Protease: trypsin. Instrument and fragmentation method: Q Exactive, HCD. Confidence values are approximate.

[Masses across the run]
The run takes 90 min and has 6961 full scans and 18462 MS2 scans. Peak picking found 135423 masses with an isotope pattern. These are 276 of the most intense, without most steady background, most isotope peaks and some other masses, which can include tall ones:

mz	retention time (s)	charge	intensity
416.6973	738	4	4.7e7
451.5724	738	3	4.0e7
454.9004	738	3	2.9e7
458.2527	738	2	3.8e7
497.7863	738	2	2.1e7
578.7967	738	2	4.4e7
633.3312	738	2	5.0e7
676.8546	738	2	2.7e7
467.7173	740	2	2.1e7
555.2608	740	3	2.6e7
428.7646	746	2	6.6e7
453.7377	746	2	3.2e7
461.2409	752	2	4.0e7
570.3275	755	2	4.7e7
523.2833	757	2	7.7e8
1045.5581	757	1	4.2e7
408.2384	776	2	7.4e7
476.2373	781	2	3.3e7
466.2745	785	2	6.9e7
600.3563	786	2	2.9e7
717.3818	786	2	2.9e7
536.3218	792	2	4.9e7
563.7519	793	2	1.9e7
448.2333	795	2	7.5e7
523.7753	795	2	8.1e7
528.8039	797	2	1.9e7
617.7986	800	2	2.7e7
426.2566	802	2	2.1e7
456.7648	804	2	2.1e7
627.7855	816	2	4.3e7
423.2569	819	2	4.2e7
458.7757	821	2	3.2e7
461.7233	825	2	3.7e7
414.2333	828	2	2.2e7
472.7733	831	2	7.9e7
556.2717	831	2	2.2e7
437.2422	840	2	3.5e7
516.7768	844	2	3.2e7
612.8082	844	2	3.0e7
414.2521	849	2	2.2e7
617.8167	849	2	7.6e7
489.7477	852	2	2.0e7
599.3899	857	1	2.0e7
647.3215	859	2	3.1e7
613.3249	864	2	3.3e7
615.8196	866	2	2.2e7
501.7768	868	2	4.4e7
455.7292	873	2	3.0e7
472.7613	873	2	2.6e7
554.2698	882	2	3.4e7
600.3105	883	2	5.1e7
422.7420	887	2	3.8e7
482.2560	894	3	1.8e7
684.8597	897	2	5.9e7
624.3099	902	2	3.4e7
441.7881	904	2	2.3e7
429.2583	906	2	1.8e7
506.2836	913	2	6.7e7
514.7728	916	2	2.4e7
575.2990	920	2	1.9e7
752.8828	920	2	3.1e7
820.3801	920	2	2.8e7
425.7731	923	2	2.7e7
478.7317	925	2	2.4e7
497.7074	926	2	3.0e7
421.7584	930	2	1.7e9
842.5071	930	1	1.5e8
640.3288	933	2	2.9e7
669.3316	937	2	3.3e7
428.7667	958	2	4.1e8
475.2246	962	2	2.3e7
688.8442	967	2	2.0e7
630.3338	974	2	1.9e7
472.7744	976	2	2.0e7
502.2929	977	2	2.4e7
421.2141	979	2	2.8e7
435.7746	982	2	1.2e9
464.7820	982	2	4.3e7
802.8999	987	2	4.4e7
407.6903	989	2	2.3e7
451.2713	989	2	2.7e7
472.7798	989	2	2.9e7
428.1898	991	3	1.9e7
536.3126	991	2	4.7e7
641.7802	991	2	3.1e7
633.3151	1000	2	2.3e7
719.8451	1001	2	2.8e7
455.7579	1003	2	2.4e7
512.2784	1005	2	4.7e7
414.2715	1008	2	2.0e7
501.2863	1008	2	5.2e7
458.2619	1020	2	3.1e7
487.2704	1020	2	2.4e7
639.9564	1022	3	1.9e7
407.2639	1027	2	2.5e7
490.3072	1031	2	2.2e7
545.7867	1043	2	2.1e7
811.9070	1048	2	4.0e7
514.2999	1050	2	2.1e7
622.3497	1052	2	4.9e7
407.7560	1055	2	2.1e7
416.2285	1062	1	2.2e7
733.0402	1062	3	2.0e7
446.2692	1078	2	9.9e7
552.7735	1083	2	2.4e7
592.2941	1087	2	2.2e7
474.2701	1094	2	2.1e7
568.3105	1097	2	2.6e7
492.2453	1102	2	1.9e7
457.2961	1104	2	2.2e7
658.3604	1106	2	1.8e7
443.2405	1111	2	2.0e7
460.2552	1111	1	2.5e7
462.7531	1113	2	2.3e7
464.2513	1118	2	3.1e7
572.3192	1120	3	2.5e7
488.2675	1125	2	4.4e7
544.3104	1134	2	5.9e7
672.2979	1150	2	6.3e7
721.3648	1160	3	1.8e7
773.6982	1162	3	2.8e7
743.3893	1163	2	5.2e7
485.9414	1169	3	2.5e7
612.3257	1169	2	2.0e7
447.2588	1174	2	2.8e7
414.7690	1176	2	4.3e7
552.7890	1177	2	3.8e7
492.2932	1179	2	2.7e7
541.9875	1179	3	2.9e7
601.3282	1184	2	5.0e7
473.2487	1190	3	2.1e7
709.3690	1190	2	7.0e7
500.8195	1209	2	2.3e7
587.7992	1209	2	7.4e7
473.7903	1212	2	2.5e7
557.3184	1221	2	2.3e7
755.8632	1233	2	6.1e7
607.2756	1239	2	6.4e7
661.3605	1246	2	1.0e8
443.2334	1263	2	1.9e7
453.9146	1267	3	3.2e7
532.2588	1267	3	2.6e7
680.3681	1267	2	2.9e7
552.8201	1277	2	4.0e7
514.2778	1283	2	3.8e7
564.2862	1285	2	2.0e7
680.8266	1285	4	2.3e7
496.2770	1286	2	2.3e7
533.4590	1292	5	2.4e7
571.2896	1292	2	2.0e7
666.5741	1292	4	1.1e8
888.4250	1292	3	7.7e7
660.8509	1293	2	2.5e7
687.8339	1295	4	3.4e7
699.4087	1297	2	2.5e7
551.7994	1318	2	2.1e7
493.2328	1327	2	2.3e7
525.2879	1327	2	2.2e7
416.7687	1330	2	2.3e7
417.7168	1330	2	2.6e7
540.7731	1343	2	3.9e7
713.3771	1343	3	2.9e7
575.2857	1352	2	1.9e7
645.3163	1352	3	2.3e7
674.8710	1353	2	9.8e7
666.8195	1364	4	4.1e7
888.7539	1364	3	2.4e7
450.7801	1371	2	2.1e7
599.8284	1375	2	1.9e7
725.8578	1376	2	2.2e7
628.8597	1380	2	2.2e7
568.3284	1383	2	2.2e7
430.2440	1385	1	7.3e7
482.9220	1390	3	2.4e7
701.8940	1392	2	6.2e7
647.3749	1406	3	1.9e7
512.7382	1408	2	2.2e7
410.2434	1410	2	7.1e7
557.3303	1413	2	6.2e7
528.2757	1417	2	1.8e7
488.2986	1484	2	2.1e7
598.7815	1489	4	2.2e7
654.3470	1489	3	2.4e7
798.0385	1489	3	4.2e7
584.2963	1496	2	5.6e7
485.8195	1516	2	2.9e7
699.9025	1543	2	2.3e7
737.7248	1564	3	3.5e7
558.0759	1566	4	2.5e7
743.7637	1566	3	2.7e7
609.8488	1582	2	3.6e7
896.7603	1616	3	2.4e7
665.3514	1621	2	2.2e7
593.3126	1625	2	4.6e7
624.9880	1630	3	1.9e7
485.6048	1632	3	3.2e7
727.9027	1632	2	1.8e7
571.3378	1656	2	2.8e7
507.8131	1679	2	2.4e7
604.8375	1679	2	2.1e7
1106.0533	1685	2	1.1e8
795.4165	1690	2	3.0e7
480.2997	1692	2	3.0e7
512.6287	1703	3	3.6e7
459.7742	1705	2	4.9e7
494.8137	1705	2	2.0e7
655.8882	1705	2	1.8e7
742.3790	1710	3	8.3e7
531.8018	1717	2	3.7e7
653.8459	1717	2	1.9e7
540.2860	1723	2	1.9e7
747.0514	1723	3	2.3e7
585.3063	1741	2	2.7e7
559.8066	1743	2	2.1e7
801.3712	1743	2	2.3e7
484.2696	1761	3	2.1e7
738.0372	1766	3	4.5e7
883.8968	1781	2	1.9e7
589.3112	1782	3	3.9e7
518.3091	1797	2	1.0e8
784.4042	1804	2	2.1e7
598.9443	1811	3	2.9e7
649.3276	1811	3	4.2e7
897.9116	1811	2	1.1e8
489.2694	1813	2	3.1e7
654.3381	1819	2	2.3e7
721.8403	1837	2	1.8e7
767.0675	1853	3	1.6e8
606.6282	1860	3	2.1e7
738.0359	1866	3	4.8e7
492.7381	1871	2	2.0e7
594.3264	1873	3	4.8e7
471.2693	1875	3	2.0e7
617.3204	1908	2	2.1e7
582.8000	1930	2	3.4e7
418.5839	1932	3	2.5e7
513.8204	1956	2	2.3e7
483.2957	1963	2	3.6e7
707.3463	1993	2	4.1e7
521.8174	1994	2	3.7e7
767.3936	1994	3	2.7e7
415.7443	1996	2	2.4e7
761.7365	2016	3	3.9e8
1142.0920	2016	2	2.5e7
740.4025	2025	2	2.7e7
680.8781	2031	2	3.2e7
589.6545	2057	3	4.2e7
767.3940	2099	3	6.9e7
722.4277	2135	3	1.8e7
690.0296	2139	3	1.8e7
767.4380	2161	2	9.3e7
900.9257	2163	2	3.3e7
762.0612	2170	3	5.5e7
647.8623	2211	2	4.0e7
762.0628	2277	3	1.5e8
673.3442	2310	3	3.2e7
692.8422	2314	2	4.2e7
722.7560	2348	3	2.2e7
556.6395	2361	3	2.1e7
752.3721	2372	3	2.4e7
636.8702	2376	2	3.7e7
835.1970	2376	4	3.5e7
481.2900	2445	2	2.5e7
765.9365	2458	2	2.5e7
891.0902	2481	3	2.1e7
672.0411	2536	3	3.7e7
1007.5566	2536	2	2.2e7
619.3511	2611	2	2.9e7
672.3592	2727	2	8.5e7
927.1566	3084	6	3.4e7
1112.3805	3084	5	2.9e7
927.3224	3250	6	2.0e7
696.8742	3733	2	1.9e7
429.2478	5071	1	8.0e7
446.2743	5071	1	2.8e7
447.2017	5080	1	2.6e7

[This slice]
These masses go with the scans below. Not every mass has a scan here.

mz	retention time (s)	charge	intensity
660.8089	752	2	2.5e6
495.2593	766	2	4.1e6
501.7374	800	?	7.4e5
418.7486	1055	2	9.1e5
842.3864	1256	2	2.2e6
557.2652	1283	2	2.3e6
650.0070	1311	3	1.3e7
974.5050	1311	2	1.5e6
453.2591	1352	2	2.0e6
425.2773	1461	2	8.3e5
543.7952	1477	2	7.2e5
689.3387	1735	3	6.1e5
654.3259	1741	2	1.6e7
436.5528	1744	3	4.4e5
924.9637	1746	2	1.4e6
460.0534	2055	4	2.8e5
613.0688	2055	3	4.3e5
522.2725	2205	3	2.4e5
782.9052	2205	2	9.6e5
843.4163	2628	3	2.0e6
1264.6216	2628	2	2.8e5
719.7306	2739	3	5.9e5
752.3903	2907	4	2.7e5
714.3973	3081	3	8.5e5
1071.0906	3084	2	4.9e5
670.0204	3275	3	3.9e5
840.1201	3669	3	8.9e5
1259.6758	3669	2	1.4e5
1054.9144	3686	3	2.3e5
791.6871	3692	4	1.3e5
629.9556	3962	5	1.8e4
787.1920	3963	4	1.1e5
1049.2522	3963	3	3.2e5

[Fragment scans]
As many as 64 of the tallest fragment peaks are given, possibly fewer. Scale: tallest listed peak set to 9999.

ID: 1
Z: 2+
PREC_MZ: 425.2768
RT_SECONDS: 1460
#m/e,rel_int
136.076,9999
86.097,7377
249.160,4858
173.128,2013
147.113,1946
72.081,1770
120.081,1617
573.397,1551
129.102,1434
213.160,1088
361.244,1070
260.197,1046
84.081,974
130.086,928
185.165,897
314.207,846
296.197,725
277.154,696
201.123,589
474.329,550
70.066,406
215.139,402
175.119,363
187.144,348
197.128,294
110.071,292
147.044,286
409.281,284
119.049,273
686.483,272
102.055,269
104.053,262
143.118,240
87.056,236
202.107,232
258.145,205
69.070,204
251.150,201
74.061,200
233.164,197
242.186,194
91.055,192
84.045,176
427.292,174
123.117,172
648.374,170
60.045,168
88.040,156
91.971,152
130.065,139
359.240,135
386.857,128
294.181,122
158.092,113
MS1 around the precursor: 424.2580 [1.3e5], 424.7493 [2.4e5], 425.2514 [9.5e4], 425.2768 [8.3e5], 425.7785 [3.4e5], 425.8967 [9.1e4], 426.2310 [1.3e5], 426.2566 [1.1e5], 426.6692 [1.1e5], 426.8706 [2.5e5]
Fragment matches:
m/z 147.113: y1
m/z 260.197: y2
m/z 361.244: y3
m/z 474.329: y4
m/z 573.397: y5
m/z 686.483: y6
m/z 277.154: b2
m/z 129.102: y1-H2O
m/z 130.086: y1-NH3
m/z 242.186: y2-H2O
m/z 249.160: a2
m/z 185.165: int IV-CO
m/z 187.144: int LT-CO
m/z 197.128: int LT-H2O
m/z 213.160: int IV
m/z 215.139: int LT
m/z 296.197: int VLT-H2O
m/z 314.207: int VLT
m/z 427.292: int IVLT
m/z 72.081: imm. V
m/z 74.061: imm. T
m/z 84.081: imm. K-NH3
m/z 86.097: imm. L/I
m/z 136.076: imm. Y
Rank 1: YIVLTLK
Chance of being right: 0.99

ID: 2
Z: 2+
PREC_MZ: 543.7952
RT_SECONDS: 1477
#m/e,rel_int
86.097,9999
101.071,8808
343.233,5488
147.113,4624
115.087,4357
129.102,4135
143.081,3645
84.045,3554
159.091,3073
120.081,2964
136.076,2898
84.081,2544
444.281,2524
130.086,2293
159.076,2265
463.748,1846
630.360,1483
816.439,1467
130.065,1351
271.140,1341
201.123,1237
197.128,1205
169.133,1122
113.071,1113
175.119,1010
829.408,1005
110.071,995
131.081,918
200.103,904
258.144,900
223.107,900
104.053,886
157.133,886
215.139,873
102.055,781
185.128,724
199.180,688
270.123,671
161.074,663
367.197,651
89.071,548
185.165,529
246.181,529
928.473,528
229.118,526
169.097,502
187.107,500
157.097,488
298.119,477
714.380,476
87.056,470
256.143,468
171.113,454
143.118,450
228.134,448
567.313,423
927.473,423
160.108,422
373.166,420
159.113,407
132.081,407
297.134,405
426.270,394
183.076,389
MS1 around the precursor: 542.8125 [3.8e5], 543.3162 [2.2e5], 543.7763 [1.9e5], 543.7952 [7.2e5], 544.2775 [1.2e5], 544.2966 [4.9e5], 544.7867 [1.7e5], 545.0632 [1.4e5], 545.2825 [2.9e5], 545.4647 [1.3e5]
Fragment matches:
m/z 147.113: y1
m/z 246.181: y2
m/z 343.233: y3
m/z 444.281: y4
m/z 630.360: y5
m/z 816.439: y6
m/z 143.081: b2
m/z 271.140: b3
m/z 129.102: y1-H2O
m/z 130.086: y1-NH3
m/z 426.270: y4-H2O
m/z 927.473: y7-NH3
m/z 463.748: y7-H2O++
m/z 115.087: a2
m/z 84.045: imm. Q-NH3
m/z 84.081: imm. K-NH3
m/z 101.071: imm. Q
m/z 159.091: imm. W
Rank 1: AAQWWTPVK
Chance of being right: 0.90

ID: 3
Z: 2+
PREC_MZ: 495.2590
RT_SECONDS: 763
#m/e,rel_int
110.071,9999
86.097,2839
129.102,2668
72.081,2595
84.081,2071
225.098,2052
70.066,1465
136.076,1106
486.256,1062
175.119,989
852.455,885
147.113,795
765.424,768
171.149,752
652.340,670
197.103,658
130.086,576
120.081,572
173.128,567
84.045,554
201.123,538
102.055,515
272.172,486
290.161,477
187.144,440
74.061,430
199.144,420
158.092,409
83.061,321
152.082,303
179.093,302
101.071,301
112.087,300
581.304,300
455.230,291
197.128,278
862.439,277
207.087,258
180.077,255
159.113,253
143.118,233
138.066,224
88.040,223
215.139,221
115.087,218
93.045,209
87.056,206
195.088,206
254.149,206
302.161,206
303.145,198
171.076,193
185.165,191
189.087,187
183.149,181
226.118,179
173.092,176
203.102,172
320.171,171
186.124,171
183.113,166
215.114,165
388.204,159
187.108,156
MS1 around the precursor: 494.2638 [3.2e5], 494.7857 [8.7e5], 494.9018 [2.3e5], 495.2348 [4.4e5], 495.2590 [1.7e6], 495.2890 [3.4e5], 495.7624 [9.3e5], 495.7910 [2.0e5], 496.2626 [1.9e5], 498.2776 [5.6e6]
Fragment matches:
m/z 175.119: y1
m/z 581.304: y5
m/z 652.340: y6
m/z 765.424: y7
m/z 852.455: y8
m/z 225.098: b2
m/z 158.092: y1-NH3
m/z 215.114: y2-NH3
m/z 207.087: b2-H2O
m/z 320.171: b3-H2O
m/z 197.103: a2
m/z 486.256: prec-H2O++
m/z 173.128: int SL-CO
m/z 183.113: int SL-H2O
m/z 201.123: int SL
m/z 72.081: imm. V
m/z 86.097: imm. L/I
m/z 110.071: imm. H
m/z 112.087: imm. R-NH3
m/z 136.076: imm. Y
Rank 1: HSLASYVGR
Chance of being right: 0.90

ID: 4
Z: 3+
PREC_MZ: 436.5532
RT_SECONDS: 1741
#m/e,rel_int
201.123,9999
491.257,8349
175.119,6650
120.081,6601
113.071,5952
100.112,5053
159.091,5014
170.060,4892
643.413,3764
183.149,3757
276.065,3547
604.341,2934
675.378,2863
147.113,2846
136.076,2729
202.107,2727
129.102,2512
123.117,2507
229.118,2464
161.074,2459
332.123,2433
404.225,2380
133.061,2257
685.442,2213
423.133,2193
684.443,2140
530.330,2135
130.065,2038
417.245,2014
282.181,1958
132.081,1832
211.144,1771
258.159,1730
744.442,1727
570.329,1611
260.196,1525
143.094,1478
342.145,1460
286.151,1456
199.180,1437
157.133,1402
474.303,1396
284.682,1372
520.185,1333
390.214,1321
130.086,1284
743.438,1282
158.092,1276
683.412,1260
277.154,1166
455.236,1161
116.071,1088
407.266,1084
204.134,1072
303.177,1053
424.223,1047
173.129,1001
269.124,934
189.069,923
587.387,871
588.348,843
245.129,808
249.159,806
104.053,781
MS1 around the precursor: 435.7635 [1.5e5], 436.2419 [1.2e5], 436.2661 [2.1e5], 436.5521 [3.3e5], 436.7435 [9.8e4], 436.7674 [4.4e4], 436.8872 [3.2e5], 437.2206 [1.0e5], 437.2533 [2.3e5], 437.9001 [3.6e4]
Fragment matches:
m/z 175.119: y1
m/z 303.177: y2
m/z 404.225: y3
m/z 491.257: y4
m/z 604.341: y5
m/z 675.378: y6
m/z 276.065: b2
m/z 423.133: b3
m/z 520.185: b4
m/z 158.092: y1-NH3
m/z 286.151: y2-NH3
m/z 282.181: int PIA
m/z 120.081: imm. F
Rank 1: DC[+57.0215]FPIALSTQR
Chance of being right: 0.99

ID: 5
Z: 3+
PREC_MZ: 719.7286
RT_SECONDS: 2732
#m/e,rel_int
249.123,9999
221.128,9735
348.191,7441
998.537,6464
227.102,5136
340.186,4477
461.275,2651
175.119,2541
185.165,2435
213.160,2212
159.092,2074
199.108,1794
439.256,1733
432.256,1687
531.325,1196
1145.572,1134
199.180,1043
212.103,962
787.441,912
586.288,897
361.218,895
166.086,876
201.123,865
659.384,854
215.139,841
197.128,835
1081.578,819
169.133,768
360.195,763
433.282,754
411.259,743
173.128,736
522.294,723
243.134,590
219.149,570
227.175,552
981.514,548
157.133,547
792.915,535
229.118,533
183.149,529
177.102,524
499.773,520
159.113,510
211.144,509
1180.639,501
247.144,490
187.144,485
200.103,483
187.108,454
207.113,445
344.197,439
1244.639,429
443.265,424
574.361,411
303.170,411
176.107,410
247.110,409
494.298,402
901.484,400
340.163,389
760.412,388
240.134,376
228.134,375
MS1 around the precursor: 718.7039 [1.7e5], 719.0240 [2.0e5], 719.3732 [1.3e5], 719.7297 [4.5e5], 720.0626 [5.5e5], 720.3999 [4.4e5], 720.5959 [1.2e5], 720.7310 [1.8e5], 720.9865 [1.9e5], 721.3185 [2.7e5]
Fragment matches:
m/z 175.119: y1
m/z 361.218: y3
m/z 432.256: y4
m/z 531.325: y5
m/z 659.384: y6
m/z 787.441: y7
m/z 901.484: y8
m/z 998.537: y9
m/z 499.773: y9++
m/z 1145.572: y10
m/z 1244.639: y11
m/z 249.123: b2
m/z 348.191: b3
m/z 461.275: b4
m/z 574.361: b5
m/z 981.514: y9-NH3
m/z 1081.578: y10-CH4SO
m/z 1180.639: y11-CH4SO
m/z 443.265: b4-H2O
m/z 221.128: a2
m/z 433.282: a4
m/z 159.113: int SV-CO
m/z 183.149: int IP-CO
m/z 185.165: int VI-CO
m/z 187.108: int SV
m/z 199.108: int PE-CO
m/z 199.180: int II-CO
m/z 211.144: int IP
m/z 212.103: int PN
m/z 213.160: int VI
m/z 215.139: int EL-CO
m/z 219.149: int FV-CO
m/z 227.102: int PE
m/z 227.175: int II
m/z 228.134: int QV
m/z 243.134: int EL
m/z 247.110: int VM[+15.9949]
m/z 247.144: int FV
m/z 340.163: int PNQ
m/z 340.186: int IPE
m/z 360.195: int LVM[+15.9949]
m/z 439.256: int PELV
m/z 586.288: int PELVM[+15.9949]
Rank 1: TFVIIPELVM[+15.9949]PNQQVASVR
Chance of being right: 0.99

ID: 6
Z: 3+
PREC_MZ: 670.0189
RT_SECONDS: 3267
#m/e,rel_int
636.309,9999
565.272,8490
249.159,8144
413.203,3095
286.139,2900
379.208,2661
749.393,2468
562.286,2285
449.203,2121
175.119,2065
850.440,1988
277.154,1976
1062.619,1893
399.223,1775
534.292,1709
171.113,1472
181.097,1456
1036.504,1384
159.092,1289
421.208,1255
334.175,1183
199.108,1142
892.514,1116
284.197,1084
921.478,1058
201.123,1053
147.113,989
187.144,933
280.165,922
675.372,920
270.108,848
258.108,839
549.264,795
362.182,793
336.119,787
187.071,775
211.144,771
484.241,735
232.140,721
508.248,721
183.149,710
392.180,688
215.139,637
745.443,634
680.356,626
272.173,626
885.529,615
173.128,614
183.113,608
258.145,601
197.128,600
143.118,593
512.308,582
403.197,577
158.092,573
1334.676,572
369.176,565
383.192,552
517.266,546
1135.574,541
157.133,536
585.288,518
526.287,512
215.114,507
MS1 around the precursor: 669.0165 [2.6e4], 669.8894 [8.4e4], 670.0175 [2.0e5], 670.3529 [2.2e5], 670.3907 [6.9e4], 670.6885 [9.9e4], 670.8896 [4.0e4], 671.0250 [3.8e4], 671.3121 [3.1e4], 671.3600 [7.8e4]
Fragment matches: no ion series assigned
Rank 1: no peptide assigned

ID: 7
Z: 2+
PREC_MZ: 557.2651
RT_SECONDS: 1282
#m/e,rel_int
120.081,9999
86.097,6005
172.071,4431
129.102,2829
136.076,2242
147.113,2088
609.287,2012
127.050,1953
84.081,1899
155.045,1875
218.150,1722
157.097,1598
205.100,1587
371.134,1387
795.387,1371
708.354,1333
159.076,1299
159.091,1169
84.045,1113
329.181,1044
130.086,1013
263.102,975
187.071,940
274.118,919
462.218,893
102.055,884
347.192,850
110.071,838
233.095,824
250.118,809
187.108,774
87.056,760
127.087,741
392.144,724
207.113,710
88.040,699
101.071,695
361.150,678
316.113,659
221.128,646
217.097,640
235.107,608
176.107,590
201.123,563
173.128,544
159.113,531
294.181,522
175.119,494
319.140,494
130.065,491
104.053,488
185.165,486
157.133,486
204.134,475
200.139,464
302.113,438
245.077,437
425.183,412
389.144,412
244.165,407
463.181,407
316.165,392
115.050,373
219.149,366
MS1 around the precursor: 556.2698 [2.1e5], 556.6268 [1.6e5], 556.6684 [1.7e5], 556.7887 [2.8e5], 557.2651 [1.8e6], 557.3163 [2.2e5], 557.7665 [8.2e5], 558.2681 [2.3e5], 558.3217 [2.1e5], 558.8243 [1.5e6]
Fragment matches:
m/z 147.113: y1
m/z 218.150: y2
m/z 347.192: y3
m/z 462.218: y4
m/z 609.287: y5
m/z 708.354: y6
m/z 795.387: y7
m/z 172.071: b2
m/z 319.140: b3
m/z 129.102: y1-H2O
m/z 130.086: y1-NH3
m/z 200.139: y2-H2O
m/z 201.123: y2-NH3
m/z 329.181: y3-H2O
m/z 155.045: b2-NH3
m/z 302.113: b3-NH3
m/z 389.144: b4-NH3
m/z 316.113: int DEA
m/z 392.144: int FDE
m/z 463.181: int FDEA
m/z 84.045: imm. E-H2O
m/z 84.081: imm. K-NH3
m/z 87.056: imm. N
m/z 88.040: imm. D
m/z 102.055: imm. E
m/z 120.081: imm. F
Rank 1: GNFSVFDEAK
Chance of being right: 0.99

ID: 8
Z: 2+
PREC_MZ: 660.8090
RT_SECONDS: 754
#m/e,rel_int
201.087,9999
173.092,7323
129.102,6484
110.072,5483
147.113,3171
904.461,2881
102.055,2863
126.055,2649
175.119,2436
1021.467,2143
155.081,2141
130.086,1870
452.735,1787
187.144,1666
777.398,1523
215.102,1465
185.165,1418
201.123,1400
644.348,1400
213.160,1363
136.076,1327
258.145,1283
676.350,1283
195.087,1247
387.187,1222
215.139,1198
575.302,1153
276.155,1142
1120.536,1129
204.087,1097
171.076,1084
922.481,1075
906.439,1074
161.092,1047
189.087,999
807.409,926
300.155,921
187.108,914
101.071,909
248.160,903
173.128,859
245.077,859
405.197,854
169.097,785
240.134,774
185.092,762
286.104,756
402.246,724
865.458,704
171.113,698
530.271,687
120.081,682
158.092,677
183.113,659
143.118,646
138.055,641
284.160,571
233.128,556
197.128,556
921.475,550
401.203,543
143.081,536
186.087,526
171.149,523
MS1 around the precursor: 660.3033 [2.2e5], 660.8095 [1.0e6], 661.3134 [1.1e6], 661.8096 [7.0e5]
Fragment matches:
m/z 147.113: y1
m/z 276.155: y2
m/z 405.197: y3
m/z 575.302: y5
m/z 676.350: y6
m/z 777.398: y7
m/z 906.439: y8
m/z 1021.467: y9
m/z 1120.536: y10
m/z 201.087: b2
m/z 300.155: b3
m/z 129.102: y1-H2O
m/z 130.086: y1-NH3
m/z 258.145: y2-H2O
m/z 387.187: y3-H2O
m/z 173.092: a2
m/z 401.203: int TGLE
m/z 102.055: imm. E
Rank 1: AEVDETTGLEEK
Chance of being right: 0.90

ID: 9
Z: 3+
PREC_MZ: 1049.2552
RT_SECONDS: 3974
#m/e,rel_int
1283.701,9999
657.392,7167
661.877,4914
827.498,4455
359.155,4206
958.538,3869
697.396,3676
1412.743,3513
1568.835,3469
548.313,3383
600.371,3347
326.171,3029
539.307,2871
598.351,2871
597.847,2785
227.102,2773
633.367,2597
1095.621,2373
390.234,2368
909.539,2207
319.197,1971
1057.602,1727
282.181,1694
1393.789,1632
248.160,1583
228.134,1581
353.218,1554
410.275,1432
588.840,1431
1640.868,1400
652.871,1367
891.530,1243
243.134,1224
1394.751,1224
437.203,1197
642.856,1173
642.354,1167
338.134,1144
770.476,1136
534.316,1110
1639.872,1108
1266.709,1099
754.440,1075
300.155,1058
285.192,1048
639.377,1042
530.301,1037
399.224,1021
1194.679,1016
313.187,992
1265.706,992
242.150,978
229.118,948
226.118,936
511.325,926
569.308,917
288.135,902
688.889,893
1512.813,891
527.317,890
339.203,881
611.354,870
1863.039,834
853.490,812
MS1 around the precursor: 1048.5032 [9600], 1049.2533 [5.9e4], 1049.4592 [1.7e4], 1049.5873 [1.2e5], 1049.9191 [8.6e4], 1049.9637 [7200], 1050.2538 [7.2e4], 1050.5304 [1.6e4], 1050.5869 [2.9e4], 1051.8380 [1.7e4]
Fragment matches:
m/z 248.160: y2
m/z 319.197: y3
m/z 390.234: y4
m/z 600.371: y6
m/z 657.392: y7
m/z 770.476: y8
m/z 827.498: y9
m/z 958.538: y10
m/z 1057.602: y11
m/z 1283.701: y13
m/z 642.354: y13++
m/z 1412.743: y14
m/z 1568.835: y16
m/z 1639.872: y17
m/z 243.134: b2
m/z 300.155: b3
m/z 399.224: b4
m/z 527.317: b5
m/z 909.539: b9
m/z 1095.621: b10
m/z 548.313: b10++
m/z 1194.679: b11
m/z 597.847: b11++
m/z 633.367: b12++
m/z 661.877: b13++
m/z 1393.789: b14
m/z 697.396: b14++
m/z 1863.039: b19
m/z 639.377: y7-H2O
m/z 891.530: b9-H2O
m/z 539.307: b10-H2O++
m/z 588.840: b11-H2O++
m/z 652.871: b13-H2O++
m/z 227.102: int EP
m/z 228.134: int VAG
m/z 229.118: int VE
m/z 242.150: int GAL
m/z 282.181: int PLA
m/z 285.192: int GVK
m/z 288.135: int TW
m/z 313.187: int AGAL
m/z 326.171: int VEP
m/z 339.203: int GPIA
m/z 353.218: int PIAA
m/z 410.275: int KPLA
m/z 569.308: int PLATW
m/z 598.351: b11++ M+1
m/z 642.856: y13++ M+1
m/z 1640.868: y17 M+1
Rank 1: ELGVKPLATWVAGALAGVEPEVMGLGPIAATK
Chance of being right: 0.98

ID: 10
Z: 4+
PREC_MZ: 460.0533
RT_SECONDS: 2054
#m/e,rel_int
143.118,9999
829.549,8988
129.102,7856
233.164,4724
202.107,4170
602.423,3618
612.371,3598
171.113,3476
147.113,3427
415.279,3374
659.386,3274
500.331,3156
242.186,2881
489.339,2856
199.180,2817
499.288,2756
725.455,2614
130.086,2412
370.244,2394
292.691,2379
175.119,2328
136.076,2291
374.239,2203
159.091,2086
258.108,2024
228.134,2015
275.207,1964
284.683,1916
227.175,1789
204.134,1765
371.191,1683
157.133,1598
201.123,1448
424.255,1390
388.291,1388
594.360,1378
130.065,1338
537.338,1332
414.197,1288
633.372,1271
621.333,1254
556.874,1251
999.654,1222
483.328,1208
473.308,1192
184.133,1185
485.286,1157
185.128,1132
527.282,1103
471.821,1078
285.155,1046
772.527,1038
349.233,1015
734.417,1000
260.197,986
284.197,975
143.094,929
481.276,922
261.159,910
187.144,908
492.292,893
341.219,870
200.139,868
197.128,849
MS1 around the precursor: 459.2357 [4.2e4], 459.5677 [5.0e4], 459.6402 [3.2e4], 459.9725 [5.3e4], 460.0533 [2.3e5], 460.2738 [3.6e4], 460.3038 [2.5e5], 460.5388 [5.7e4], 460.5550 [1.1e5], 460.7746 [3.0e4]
Fragment matches:
m/z 147.113: y1
m/z 275.207: y2
m/z 388.291: y3
m/z 489.339: y4
m/z 602.423: y5
m/z 772.527: y7
m/z 829.549: y8
m/z 415.279: y8++
m/z 471.821: y9++
m/z 999.654: y10
m/z 500.331: y10++
m/z 556.874: y11++
m/z 242.186: b2
m/z 370.244: b3
m/z 499.288: b4
m/z 612.371: b5
m/z 725.455: b6
m/z 129.102: y1-H2O
m/z 130.086: y1-NH3
m/z 481.276: b4-H2O
m/z 594.360: b5-H2O
m/z 228.134: int GIG
m/z 284.197: int LLG
m/z 285.155: int GIGG
m/z 341.219: int LGIG
m/z 371.191: int QEI
Rank 1: LKQEILLGIGGILTLKK
Chance of being right: 0.99

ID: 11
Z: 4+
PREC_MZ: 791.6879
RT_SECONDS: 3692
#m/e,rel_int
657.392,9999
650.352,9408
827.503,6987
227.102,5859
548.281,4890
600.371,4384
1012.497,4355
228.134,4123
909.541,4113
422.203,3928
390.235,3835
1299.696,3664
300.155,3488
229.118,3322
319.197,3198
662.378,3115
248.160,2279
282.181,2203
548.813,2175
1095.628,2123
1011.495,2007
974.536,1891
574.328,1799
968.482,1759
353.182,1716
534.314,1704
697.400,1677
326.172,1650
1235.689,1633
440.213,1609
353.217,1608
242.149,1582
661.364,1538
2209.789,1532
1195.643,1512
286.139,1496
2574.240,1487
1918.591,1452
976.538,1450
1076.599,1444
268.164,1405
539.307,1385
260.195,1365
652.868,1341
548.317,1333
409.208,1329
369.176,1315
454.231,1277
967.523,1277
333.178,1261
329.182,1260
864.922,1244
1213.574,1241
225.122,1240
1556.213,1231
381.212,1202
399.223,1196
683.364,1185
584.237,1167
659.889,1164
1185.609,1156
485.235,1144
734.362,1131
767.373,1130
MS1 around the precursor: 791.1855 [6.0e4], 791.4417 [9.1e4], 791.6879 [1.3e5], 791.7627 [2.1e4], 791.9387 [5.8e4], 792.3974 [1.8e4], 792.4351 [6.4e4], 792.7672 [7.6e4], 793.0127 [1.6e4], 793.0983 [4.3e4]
Fragment matches:
m/z 248.160: y2
m/z 319.197: y3
m/z 390.235: y4
m/z 600.371: y6
m/z 657.392: y7
m/z 827.503: y9
m/z 974.536: y10
m/z 1299.696: y13
m/z 650.352: y13++
m/z 300.155: b3
m/z 399.223: b4
m/z 909.541: b9
m/z 1095.628: b10
m/z 548.317: b10++
m/z 697.400: b14++
m/z 1185.609: y12-NH3
m/z 225.122: b2-H2O
m/z 381.212: b4-H2O
m/z 539.307: b10-H2O++
m/z 652.868: b13-H2O++
m/z 227.102: int EP
m/z 228.134: int VAG
m/z 229.118: int VE
m/z 242.149: int GAL
m/z 268.164: int LGP
m/z 282.181: int PLA
m/z 286.139: int GVE
m/z 326.172: int VEP
m/z 353.217: int PIAA
Rank 1: ELGVKPLATWVAGALAGVEPEVM[+15.9949]GLGPIAATK selected as M+2
Chance of being right: 0.90

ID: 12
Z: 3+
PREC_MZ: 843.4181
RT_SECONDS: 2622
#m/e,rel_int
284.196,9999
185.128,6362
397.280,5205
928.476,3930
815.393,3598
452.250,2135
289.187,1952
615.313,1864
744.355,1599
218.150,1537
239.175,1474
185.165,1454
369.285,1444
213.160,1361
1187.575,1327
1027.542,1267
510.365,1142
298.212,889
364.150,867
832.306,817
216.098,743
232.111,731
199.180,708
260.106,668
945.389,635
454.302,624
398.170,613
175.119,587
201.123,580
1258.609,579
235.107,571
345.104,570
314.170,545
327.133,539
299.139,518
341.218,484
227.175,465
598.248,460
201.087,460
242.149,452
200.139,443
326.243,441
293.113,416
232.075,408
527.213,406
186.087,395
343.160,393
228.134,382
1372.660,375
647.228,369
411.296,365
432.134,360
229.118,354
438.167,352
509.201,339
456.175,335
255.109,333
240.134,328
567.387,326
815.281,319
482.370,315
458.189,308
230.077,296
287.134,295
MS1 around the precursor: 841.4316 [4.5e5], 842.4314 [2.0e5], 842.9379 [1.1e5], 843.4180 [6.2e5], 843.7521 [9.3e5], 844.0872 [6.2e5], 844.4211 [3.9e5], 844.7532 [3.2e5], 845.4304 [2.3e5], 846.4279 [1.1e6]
Fragment matches:
m/z 218.150: y2
m/z 289.187: y3
m/z 452.250: y4
m/z 615.313: y5
m/z 744.355: y6
m/z 815.393: y7
m/z 928.476: y8
m/z 1027.542: y9
m/z 1187.575: y10
m/z 1258.609: y11
m/z 1372.660: y12
m/z 185.128: b2
m/z 284.196: b3
m/z 397.280: b4
m/z 510.365: b5
m/z 567.387: b6
m/z 200.139: y2-H2O
m/z 201.123: y2-NH3
m/z 369.285: a4
m/z 482.370: a5
m/z 185.165: int LV-CO
m/z 186.087: int NA
m/z 199.180: int II-CO
m/z 201.087: int AE
m/z 213.160: int LV
m/z 216.098: int NT
m/z 227.175: int II
m/z 228.134: int IGG
m/z 230.077: int GGD
m/z 232.075: int AC[+57.0215]
m/z 232.111: int C[+57.0215]V-CO
m/z 235.107: int YA
m/z 260.106: int C[+57.0215]V
m/z 287.134: int TNA
m/z 293.113: int EY
m/z 299.139: int YY-CO
m/z 314.170: int LAE
m/z 326.243: int LVI
m/z 327.133: int YY
m/z 341.218: int IIGG
m/z 343.160: int IGGD
m/z 345.104: int GGDD
m/z 364.150: int AEY
m/z 398.170: int YYA
m/z 432.134: int DDSN
m/z 438.167: int EYY-H2O
m/z 456.175: int EYY
m/z 527.213: int AEYY
Rank 1: ALVIIGGDDSNTNAC[+57.0215]VLAEYYAAK
Chance of being right: 0.99

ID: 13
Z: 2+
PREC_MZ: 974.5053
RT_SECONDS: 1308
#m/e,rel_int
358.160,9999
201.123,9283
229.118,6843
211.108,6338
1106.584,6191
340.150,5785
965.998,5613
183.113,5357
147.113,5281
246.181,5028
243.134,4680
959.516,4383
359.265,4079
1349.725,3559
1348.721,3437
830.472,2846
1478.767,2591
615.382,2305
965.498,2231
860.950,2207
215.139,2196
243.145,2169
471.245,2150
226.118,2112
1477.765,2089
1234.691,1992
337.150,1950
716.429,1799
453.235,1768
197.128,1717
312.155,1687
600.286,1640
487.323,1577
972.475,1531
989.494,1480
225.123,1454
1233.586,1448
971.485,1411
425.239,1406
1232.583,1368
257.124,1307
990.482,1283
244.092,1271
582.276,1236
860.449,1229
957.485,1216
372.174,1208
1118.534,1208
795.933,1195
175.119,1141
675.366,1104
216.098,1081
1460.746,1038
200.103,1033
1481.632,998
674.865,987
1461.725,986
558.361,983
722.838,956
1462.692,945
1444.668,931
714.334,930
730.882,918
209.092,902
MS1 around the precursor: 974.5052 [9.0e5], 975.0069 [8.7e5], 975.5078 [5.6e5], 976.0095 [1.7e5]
Fragment matches:
m/z 147.113: y1
m/z 246.181: y2
m/z 359.265: y3
m/z 487.323: y4
m/z 558.361: y5
m/z 615.382: y6
m/z 716.429: y7
m/z 830.472: y8
m/z 959.516: y9
m/z 1106.584: y10
m/z 1348.721: y12
m/z 674.865: y12++
m/z 1477.765: y13
m/z 795.933: y14++
m/z 860.449: y15++
m/z 229.118: b2
m/z 358.160: b3
m/z 471.245: b4
m/z 600.286: b5
m/z 714.334: b6
m/z 989.494: b8
m/z 1118.534: b9
m/z 1232.583: b10
m/z 1460.746: y13-NH3
m/z 211.108: b2-H2O
m/z 340.150: b3-H2O
m/z 453.235: b4-H2O
m/z 582.276: b5-H2O
m/z 971.485: b8-H2O
m/z 972.475: b8-NH3
m/z 1444.668: b13-NH3
m/z 722.838: b13-NH3++
m/z 201.123: a2
m/z 965.498: prec-H2O++
m/z 965.998: prec-NH3++
m/z 200.103: int AQ
m/z 215.139: int EL-CO
m/z 216.098: int NT
m/z 225.123: int EL-H2O
m/z 243.134: int EL
m/z 243.145: int NK
m/z 244.092: int EN
m/z 257.124: int GAQ
m/z 372.174: int ELE
m/z 675.366: y12++ M+1
m/z 860.950: y15++ M+1
m/z 1233.586: b10 M+1
m/z 1349.725: y12 M+1
m/z 1478.767: y13 M+1
Rank 1: EVELENKFENTGAQLVK
Chance of being right: 0.99

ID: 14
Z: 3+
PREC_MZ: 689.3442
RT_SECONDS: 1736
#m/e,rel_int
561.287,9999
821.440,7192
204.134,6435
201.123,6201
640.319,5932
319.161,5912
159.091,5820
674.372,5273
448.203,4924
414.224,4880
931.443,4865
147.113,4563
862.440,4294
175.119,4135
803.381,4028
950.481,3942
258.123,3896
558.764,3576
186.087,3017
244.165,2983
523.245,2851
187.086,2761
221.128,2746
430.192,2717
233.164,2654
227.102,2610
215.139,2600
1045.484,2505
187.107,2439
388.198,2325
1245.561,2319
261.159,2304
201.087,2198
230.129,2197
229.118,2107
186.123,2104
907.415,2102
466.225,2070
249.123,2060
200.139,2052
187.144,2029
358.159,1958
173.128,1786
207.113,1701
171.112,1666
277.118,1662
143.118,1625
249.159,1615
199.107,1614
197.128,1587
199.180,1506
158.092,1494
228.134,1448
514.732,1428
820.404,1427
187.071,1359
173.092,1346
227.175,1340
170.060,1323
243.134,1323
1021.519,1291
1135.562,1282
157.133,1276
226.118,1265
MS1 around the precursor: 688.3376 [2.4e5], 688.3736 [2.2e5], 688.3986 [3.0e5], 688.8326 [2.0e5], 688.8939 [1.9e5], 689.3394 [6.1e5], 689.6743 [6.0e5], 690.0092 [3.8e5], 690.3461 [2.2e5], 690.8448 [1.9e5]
Fragment matches:
m/z 147.113: y1
m/z 204.134: y2
m/z 319.161: y3
m/z 448.203: y4
m/z 561.287: y5
m/z 674.372: y6
m/z 821.440: y7
m/z 950.481: y8
m/z 1021.519: y9
m/z 1135.562: y10
m/z 258.123: b2
m/z 414.224: b3
m/z 640.319: b5
m/z 803.381: b6
m/z 931.443: b7
m/z 466.225: b7++
m/z 1045.484: b8
m/z 523.245: b8++
m/z 558.764: b9++
m/z 1245.561: b10
m/z 186.123: y2-H2O
m/z 187.107: y2-NH3
m/z 430.192: y4-H2O
m/z 514.732: b8-NH3++
m/z 230.129: a2
m/z 158.092: int NA-CO
m/z 173.092: int AE-CO
m/z 186.087: int NA
m/z 199.107: int PE-CO
m/z 199.180: int IL-CO
m/z 201.087: int AE
m/z 215.139: int LE-CO
m/z 227.102: int PE
m/z 227.175: int IL
m/z 233.164: int FI-CO
m/z 243.134: int LE
m/z 249.123: int EF-CO
m/z 261.159: int FI
m/z 277.118: int EF
m/z 358.159: int LED
m/z 159.091: imm. W
Rank 1: AWRPEYQNAEFILEDGK
Chance of being right: 0.90

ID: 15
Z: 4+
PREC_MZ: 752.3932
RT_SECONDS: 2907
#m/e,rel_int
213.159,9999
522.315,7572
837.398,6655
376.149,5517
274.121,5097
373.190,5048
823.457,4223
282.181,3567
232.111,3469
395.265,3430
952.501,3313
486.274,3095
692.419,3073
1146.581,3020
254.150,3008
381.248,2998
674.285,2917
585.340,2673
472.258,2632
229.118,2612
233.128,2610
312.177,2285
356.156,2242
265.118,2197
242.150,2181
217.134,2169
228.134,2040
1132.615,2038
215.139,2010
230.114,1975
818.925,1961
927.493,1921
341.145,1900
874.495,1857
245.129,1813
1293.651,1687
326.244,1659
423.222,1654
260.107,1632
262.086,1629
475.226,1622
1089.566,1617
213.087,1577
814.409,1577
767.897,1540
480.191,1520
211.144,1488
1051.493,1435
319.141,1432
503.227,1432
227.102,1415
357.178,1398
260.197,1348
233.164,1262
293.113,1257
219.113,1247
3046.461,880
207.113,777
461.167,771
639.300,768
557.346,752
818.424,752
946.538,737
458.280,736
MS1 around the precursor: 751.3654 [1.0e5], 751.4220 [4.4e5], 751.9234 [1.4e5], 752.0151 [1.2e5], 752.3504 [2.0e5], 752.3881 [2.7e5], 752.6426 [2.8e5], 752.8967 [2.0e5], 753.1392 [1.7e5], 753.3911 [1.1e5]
Fragment matches:
m/z 312.177: y2
m/z 522.315: y4
m/z 692.419: y6
m/z 823.457: y7
m/z 952.501: y8
m/z 1089.566: y9
m/z 1146.581: y10
m/z 1293.651: y11
m/z 767.897: y14++
m/z 818.424: y15++
m/z 213.159: b2
m/z 326.244: b3
m/z 486.274: b4
m/z 585.340: b5
m/z 458.280: a4
m/z 557.346: a5
m/z 230.114: int TAG
m/z 242.150: int AGL
m/z 319.141: int GNF
m/z 356.156: int PSGN
m/z 373.190: int VIC[+57.0215]
m/z 381.248: int GLPI
m/z 472.258: int VIC[+57.0215]V
m/z 503.227: int PSGNF
Rank 1: LVIC[+57.0215]VPSGNFGNITAGLFGHEMGLPIHR
Chance of being right: 0.99

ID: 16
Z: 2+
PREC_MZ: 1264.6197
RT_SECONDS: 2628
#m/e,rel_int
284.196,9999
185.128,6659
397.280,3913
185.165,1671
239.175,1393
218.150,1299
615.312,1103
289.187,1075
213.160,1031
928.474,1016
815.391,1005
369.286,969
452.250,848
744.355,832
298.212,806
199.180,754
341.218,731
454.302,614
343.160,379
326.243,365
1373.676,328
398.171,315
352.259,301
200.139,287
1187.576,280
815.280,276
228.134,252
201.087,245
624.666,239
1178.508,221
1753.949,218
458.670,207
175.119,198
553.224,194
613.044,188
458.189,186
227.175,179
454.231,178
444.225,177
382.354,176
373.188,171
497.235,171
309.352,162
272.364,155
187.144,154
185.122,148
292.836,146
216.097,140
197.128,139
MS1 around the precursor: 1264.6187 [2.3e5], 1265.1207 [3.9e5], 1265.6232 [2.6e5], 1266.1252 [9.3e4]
Same neutral mass as scan 12, in a different charge state and at about the same time. The peaks in common include that scan's y2, y3, y4, y5, y6, y7, y8 and y10.
Fragment matches:
m/z 218.150: y2
m/z 289.187: y3
m/z 452.250: y4
m/z 615.312: y5
m/z 744.355: y6
m/z 815.391: y7
m/z 928.474: y8
m/z 1187.576: y10
m/z 185.128: b2
m/z 284.196: b3
m/z 397.280: b4
m/z 200.139: y2-H2O
m/z 369.286: a4
m/z 185.165: int LV-CO
m/z 199.180: int II-CO
m/z 201.087: int AE
m/z 213.160: int LV
m/z 216.097: int NT
m/z 227.175: int II
m/z 228.134: int IGG
m/z 326.243: int LVI
m/z 341.218: int IIGG
m/z 343.160: int IGGD
m/z 373.188: int C[+57.0215]VL
m/z 398.171: int YYA
m/z 444.225: int AC[+57.0215]VL
Rank 1: ALVIIGGDDSNTNAC[+57.0215]VLAEYYAAK
Chance of being right: 0.90

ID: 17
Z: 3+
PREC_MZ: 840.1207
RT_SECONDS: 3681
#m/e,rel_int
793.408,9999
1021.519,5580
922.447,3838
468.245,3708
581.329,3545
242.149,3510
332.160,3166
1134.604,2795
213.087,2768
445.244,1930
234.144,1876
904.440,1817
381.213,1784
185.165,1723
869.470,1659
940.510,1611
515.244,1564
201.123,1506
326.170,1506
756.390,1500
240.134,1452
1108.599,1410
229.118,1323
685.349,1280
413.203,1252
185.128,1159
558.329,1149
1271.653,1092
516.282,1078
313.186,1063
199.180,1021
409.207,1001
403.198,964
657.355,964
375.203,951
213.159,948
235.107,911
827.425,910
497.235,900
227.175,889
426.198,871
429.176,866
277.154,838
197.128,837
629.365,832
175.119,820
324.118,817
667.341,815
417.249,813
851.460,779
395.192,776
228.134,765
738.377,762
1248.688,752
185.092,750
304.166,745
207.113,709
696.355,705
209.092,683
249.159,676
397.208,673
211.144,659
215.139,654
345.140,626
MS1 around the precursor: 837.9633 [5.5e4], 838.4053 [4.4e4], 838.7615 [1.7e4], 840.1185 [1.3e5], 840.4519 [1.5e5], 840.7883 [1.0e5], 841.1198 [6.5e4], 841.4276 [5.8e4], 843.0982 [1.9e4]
Fragment matches:
m/z 234.144: y2
m/z 381.213: y3
m/z 468.245: y4
m/z 581.329: y5
m/z 696.355: y6
m/z 793.408: y7
m/z 397.208: y7++
m/z 922.447: y8
m/z 1021.519: y9
m/z 1134.604: y10
m/z 242.149: b3
m/z 313.186: b4
m/z 515.244: b6
m/z 685.349: b8
m/z 756.390: b9
m/z 869.470: b10
m/z 940.510: b11
m/z 1108.599: b13
m/z 1271.653: b14
m/z 904.440: y8-H2O
m/z 497.235: b6-H2O
m/z 667.341: b8-H2O
m/z 738.377: b9-H2O
m/z 851.460: b10-H2O
m/z 657.355: a8
m/z 185.092: int PD-CO
m/z 185.128: int IA
m/z 185.165: int LV-CO
m/z 199.180: int LL-CO
m/z 201.123: int LS
m/z 207.113: int AY-CO
m/z 213.087: int PD
m/z 213.159: int LV
m/z 227.175: int LL
m/z 229.118: int VE
m/z 235.107: int AY
m/z 240.134: int APA
m/z 249.159: int YL-CO
m/z 277.154: int YL
m/z 326.170: int VEP
m/z 332.160: int PAY
m/z 345.140: int AASD
m/z 403.198: int APAY
m/z 413.203: int PDLS
m/z 445.244: int PAYL
m/z 558.329: int PAYLL
Rank 1: GIAASDGIAIAPAYLLVEPDLSFSK
Chance of being right: 0.99

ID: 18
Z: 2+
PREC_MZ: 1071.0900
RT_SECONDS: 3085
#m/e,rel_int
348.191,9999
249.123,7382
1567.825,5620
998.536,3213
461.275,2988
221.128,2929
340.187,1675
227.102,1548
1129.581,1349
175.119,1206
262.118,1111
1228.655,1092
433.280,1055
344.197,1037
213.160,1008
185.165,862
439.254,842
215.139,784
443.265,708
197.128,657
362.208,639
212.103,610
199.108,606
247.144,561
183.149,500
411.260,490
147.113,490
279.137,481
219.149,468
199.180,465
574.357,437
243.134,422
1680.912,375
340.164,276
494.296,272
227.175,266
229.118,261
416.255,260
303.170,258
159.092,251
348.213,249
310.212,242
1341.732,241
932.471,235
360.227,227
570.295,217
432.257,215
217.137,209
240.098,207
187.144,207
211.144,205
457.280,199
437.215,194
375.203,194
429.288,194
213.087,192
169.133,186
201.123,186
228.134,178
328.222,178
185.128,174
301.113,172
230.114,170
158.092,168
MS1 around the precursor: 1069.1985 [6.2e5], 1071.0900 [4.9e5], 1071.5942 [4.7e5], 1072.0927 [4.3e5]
Relative to scan 5, this peptide measures about 16.00 Da lighter. Recurring here: that scan's b2, b3, b4, b5, y1, y4 and y9. Shifted by that mass: that scan's y10 to 1129.581, y11 to 1228.655.
Fragment matches:
m/z 175.119: y1
m/z 432.257: y4
m/z 998.536: y9
m/z 1129.581: y10
m/z 1228.655: y11
m/z 1341.732: y12
m/z 1567.825: y14
m/z 1680.912: y15
m/z 249.123: b2
m/z 348.191: b3
m/z 461.275: b4
m/z 574.357: b5
m/z 158.092: y1-NH3
m/z 443.265: b4-H2O
m/z 221.128: a2
m/z 433.280: a4
m/z 183.149: int IP-CO
m/z 185.165: int VI-CO
m/z 199.108: int PE-CO
m/z 199.180: int II-CO
m/z 211.144: int IP
m/z 212.103: int PN
m/z 213.160: int VI
m/z 215.139: int EL-CO
m/z 219.149: int FV-CO
m/z 227.102: int PE
m/z 227.175: int II
m/z 228.134: int QV
m/z 243.134: int EL
m/z 247.144: int FV
m/z 340.164: int PNQ
m/z 340.187: int IPE
m/z 344.197: int LVM
m/z 360.227: int FVI
m/z 439.254: int PELV
m/z 570.295: int PELVM
Rank 1: TFVIIPELVMPNQQVASVR
Chance of being right: 0.99

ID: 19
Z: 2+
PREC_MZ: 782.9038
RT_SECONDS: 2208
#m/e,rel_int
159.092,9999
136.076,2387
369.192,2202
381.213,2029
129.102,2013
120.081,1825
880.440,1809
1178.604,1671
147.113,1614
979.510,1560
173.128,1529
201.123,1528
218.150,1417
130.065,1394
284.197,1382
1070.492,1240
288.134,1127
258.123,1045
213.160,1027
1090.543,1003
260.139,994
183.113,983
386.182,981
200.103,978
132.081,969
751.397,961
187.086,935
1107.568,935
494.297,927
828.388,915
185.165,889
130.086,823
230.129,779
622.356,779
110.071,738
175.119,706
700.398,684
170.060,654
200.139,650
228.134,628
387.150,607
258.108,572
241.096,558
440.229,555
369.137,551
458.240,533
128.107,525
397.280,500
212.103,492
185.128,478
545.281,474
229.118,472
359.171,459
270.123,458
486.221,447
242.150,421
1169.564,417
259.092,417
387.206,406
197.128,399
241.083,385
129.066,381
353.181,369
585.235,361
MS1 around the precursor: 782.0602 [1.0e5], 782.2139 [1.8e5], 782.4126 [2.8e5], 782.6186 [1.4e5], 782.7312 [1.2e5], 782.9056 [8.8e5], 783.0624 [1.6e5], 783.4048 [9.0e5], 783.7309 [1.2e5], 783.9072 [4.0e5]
Fragment matches:
m/z 147.113: y1
m/z 218.150: y2
m/z 381.213: y3
m/z 494.297: y4
m/z 622.356: y5
m/z 751.397: y6
m/z 880.440: y7
m/z 979.510: y8
m/z 1107.568: y9
m/z 1178.604: y10
m/z 201.123: b2
m/z 387.206: b3
m/z 458.240: b4
m/z 129.102: y1-H2O
m/z 130.086: y1-NH3
m/z 200.139: y2-H2O
m/z 1090.543: y9-NH3
m/z 545.281: y9-H2O++
m/z 183.113: b2-H2O
m/z 369.192: b3-H2O
m/z 440.229: b4-H2O
m/z 173.128: a2
m/z 200.103: int AQ
m/z 228.134: int QV
m/z 229.118: int VE
m/z 230.129: int WA-CO
m/z 241.083: int EE-H2O
m/z 242.150: int QL
m/z 258.108: int EQ
m/z 258.123: int WA
m/z 259.092: int EE
m/z 260.139: int TW-CO
m/z 270.123: int TW-H2O
m/z 288.134: int TW
m/z 359.171: int TWA
m/z 386.182: int WAQ
m/z 387.150: int EEQ
m/z 486.221: int QVEE
m/z 136.076: imm. Y
m/z 159.092: imm. W
Rank 1: VTWAQVEEQLYAK
Chance of being right: 0.99

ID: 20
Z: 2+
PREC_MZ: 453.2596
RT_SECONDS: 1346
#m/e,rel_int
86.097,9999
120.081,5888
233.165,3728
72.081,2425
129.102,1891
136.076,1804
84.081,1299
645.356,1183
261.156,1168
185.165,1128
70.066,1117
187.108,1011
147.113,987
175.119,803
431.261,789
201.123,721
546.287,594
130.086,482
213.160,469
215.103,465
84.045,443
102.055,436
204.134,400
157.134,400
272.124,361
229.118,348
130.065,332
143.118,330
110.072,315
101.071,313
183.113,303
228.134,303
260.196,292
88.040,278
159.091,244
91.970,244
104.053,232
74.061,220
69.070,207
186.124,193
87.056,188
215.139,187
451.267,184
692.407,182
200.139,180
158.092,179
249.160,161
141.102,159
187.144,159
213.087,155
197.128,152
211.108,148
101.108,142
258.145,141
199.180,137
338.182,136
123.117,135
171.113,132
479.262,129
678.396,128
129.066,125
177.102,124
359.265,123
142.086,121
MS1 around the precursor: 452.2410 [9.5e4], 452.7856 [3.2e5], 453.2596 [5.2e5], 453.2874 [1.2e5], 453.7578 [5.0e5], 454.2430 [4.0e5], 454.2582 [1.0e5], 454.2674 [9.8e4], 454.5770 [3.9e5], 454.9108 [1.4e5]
Fragment matches:
m/z 147.113: y1
m/z 204.134: y2
m/z 431.261: y5
m/z 546.287: y6
m/z 261.156: b2
m/z 645.356: b6
m/z 129.102: y1-H2O
m/z 130.086: y1-NH3
m/z 186.124: y2-H2O
m/z 187.108: y2-NH3
m/z 233.165: a2
m/z 143.118: int GL-CO
m/z 171.113: int GL
m/z 185.165: int IV-CO
m/z 213.160: int IV
m/z 215.103: int VD
m/z 228.134: int GLG
m/z 272.124: int VDG
m/z 72.081: imm. V
m/z 84.081: imm. K-NH3
m/z 86.097: imm. L/I
m/z 88.040: imm. D
m/z 101.108: imm. K
m/z 120.081: imm. F
Rank 1: FIVDGLGGK
Chance of being right: 0.85
Could also be: none of these (0.15)

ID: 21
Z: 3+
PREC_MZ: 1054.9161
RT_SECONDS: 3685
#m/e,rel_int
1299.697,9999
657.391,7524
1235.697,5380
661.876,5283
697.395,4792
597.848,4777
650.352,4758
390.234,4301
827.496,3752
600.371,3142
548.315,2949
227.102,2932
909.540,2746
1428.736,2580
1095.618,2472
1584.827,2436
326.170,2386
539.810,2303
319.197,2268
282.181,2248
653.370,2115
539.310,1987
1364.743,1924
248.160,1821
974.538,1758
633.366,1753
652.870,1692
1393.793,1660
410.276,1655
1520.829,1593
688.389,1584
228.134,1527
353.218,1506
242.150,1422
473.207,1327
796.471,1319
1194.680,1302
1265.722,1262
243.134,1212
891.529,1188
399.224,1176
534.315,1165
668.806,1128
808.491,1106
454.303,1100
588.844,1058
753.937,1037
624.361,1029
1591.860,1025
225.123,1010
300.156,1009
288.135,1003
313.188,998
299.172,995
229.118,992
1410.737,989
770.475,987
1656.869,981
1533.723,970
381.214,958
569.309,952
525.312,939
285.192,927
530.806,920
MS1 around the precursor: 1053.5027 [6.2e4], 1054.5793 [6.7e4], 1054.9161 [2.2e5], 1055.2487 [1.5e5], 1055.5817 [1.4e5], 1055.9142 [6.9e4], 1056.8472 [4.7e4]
Fragment matches:
m/z 248.160: y2
m/z 319.197: y3
m/z 390.234: y4
m/z 600.371: y6
m/z 657.391: y7
m/z 770.475: y8
m/z 827.496: y9
m/z 974.538: y10
m/z 1299.697: y13
m/z 650.352: y13++
m/z 1428.736: y14
m/z 1584.827: y16
m/z 243.134: b2
m/z 300.156: b3
m/z 399.224: b4
m/z 808.491: b8
m/z 909.540: b9
m/z 1095.618: b10
m/z 548.315: b10++
m/z 1194.680: b11
m/z 597.848: b11++
m/z 1265.722: b12
m/z 633.366: b12++
m/z 661.876: b13++
m/z 1393.793: b14
m/z 697.395: b14++
m/z 753.937: b15++
m/z 1235.697: y13-CH4SO
m/z 1364.743: y14-CH4SO
m/z 1410.737: y14-H2O
m/z 1520.829: y16-CH4SO
m/z 1591.860: y17-CH4SO
m/z 225.123: b2-H2O
m/z 381.214: b4-H2O
m/z 891.529: b9-H2O
m/z 539.310: b10-H2O++
m/z 588.844: b11-H2O++
m/z 652.870: b13-H2O++
m/z 688.389: b14-H2O++
m/z 227.102: int EP
m/z 228.134: int VAG
m/z 229.118: int VE
m/z 242.150: int GAL
m/z 282.181: int PLA
m/z 285.192: int GVK
m/z 288.135: int TW
m/z 299.172: int VAGA
m/z 313.188: int AGAL
m/z 326.170: int VEP
m/z 353.218: int PIAA
m/z 410.276: int KPLA
m/z 473.207: int PEVM[+15.9949]
m/z 569.309: int PLATW
m/z 539.810: b10-H2O++ M+1
m/z 653.370: b13-H2O++ M+1
Rank 1: ELGVKPLATWVAGALAGVEPEVM[+15.9949]GLGPIAATK selected as M+1
Chance of being right: 0.99

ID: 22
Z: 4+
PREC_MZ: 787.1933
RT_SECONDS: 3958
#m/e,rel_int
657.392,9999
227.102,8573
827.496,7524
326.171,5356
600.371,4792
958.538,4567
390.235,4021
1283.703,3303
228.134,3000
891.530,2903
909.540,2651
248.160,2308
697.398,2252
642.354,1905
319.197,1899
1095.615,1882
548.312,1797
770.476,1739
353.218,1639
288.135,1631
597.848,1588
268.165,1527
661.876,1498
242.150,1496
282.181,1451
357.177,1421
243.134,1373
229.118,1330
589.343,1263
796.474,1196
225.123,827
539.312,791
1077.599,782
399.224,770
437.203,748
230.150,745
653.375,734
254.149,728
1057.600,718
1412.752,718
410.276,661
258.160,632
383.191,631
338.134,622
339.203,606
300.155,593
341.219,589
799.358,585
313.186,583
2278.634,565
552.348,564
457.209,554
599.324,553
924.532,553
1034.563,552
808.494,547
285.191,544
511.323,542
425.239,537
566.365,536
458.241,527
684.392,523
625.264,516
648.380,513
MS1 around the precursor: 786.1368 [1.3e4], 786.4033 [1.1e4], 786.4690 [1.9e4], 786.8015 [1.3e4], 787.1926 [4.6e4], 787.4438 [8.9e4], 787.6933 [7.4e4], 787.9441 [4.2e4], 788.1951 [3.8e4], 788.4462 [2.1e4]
Same neutral mass as scan 9, in a different charge state and at about the same time. The peaks in common include scan 9's y7, y8, y9, y10, y11, y13, y13++ and y14.
Fragment matches:
m/z 248.160: y2
m/z 319.197: y3
m/z 390.235: y4
m/z 600.371: y6
m/z 657.392: y7
m/z 770.476: y8
m/z 827.496: y9
m/z 958.538: y10
m/z 1057.600: y11
m/z 1283.703: y13
m/z 642.354: y13++
m/z 1412.752: y14
m/z 243.134: b2
m/z 300.155: b3
m/z 399.224: b4
m/z 808.494: b8
m/z 909.540: b9
m/z 1095.615: b10
m/z 548.312: b10++
m/z 597.848: b11++
m/z 661.876: b13++
m/z 697.398: b14++
m/z 230.150: y2-H2O
m/z 225.123: b2-H2O
m/z 891.530: b9-H2O
m/z 1077.599: b10-H2O
m/z 539.312: b10-H2O++
m/z 227.102: int EP
m/z 228.134: int VAG
m/z 229.118: int VE
m/z 242.150: int GAL
m/z 268.165: int LGP
m/z 282.181: int PLA
m/z 285.191: int GVK
m/z 288.135: int TW
m/z 313.186: int AGAL
m/z 326.171: int VEP
m/z 339.203: int GPIA
m/z 341.219: int LAGV
m/z 353.218: int PIAA
m/z 357.177: int AGVE
m/z 383.191: int GVEP
m/z 410.276: int KPLA
m/z 457.209: int PEVM
m/z 458.241: int ATWV
Rank 1: ELGVKPLATWVAGALAGVEPEVMGLGPIAATK
Chance of being right: 0.99

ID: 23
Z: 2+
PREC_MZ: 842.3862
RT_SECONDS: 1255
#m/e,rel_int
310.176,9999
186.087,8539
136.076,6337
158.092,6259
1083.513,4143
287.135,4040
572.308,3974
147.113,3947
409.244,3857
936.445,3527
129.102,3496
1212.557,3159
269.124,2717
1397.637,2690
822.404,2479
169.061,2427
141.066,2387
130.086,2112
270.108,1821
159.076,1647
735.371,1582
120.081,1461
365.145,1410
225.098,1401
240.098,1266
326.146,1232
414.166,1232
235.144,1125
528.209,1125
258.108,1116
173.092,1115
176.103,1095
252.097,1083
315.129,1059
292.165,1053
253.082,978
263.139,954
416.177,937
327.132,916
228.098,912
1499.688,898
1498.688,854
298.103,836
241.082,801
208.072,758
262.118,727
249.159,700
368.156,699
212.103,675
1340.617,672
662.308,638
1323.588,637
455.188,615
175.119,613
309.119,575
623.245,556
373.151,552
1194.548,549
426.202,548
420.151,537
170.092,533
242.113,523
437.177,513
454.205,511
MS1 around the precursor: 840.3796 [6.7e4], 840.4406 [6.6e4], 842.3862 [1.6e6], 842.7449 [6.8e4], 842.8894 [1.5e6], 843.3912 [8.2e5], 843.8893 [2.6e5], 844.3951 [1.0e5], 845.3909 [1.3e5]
Fragment matches:
m/z 147.113: y1
m/z 310.176: y2
m/z 409.244: y3
m/z 572.308: y4
m/z 735.371: y5
m/z 822.404: y6
m/z 936.445: y7
m/z 1083.513: y8
m/z 1212.557: y9
m/z 1340.617: y10
m/z 1397.637: y11
m/z 1498.688: y12
m/z 186.087: b2
m/z 287.135: b3
m/z 129.102: y1-H2O
m/z 130.086: y1-NH3
m/z 292.165: y2-H2O
m/z 1194.548: y9-H2O
m/z 1323.588: y10-NH3
m/z 169.061: b2-NH3
m/z 269.124: b3-H2O
m/z 270.108: b3-NH3
m/z 326.146: b4-H2O
m/z 327.132: b4-NH3
m/z 454.205: b5-H2O
m/z 455.188: b5-NH3
m/z 158.092: a2
m/z 141.066: int TG-H2O
m/z 159.076: int TG
m/z 173.092: int AT
m/z 235.144: int YV-CO
m/z 240.098: int QE-H2O
m/z 258.108: int QE
m/z 262.118: int FN
m/z 263.139: int YV
m/z 315.129: int GQE
m/z 365.145: int NSY
m/z 414.166: int SYY
m/z 416.177: int TGQE
m/z 426.202: int YYV
m/z 528.209: int NSYY
m/z 120.081: imm. F
m/z 136.076: imm. Y
m/z 1499.688: y12 M+1
Rank 1: NATGQEFNSYYVYK
Chance of being right: 0.99

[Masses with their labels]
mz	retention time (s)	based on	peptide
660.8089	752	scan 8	AEVDETTGLEEK
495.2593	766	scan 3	HSLASYVGR
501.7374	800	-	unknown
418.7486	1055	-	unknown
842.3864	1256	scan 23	NATGQEFNSYYVYK
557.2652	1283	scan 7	GNFSVFDEAK
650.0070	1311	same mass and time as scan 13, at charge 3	EVELENKFENTGAQLVK
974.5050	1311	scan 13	EVELENKFENTGAQLVK
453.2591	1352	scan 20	FIVDGLGGK
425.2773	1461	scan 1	YIVLTLK
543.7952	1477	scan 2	AAQWWTPVK
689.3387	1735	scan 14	AWRPEYQNAEFILEDGK
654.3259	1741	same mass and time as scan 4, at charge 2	DC[+57.0215]FPIALSTQR
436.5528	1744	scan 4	DC[+57.0215]FPIALSTQR
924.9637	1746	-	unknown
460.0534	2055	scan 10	LKQEILLGIGGILTLKK
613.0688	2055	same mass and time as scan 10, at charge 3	LKQEILLGIGGILTLKK
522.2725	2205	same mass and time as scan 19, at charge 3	VTWAQVEEQLYAK
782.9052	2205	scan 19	VTWAQVEEQLYAK
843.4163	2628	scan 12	ALVIIGGDDSNTNAC[+57.0215]VLAEYYAAK
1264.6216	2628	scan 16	ALVIIGGDDSNTNAC[+57.0215]VLAEYYAAK
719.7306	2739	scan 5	TFVIIPELVM[+15.9949]PNQQVASVR
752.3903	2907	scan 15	LVIC[+57.0215]VPSGNFGNITAGLFGHEMGLPIHR
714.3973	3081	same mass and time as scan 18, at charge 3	TFVIIPELVMPNQQVASVR
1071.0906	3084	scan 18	TFVIIPELVMPNQQVASVR
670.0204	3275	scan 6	unknown
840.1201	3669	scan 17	GIAASDGIAIAPAYLLVEPDLSFSK
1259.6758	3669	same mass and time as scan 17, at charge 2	GIAASDGIAIAPAYLLVEPDLSFSK
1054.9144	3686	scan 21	ELGVKPLATWVAGALAGVEPEVM[+15.9949]GLGPIAATK selected as M+1
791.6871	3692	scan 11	ELGVKPLATWVAGALAGVEPEVM[+15.9949]GLGPIAATK selected as M+2
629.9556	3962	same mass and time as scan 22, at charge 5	ELGVKPLATWVAGALAGVEPEVMGLGPIAATK
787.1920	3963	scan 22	ELGVKPLATWVAGALAGVEPEVMGLGPIAATK
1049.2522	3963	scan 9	ELGVKPLATWVAGALAGVEPEVMGLGPIAATK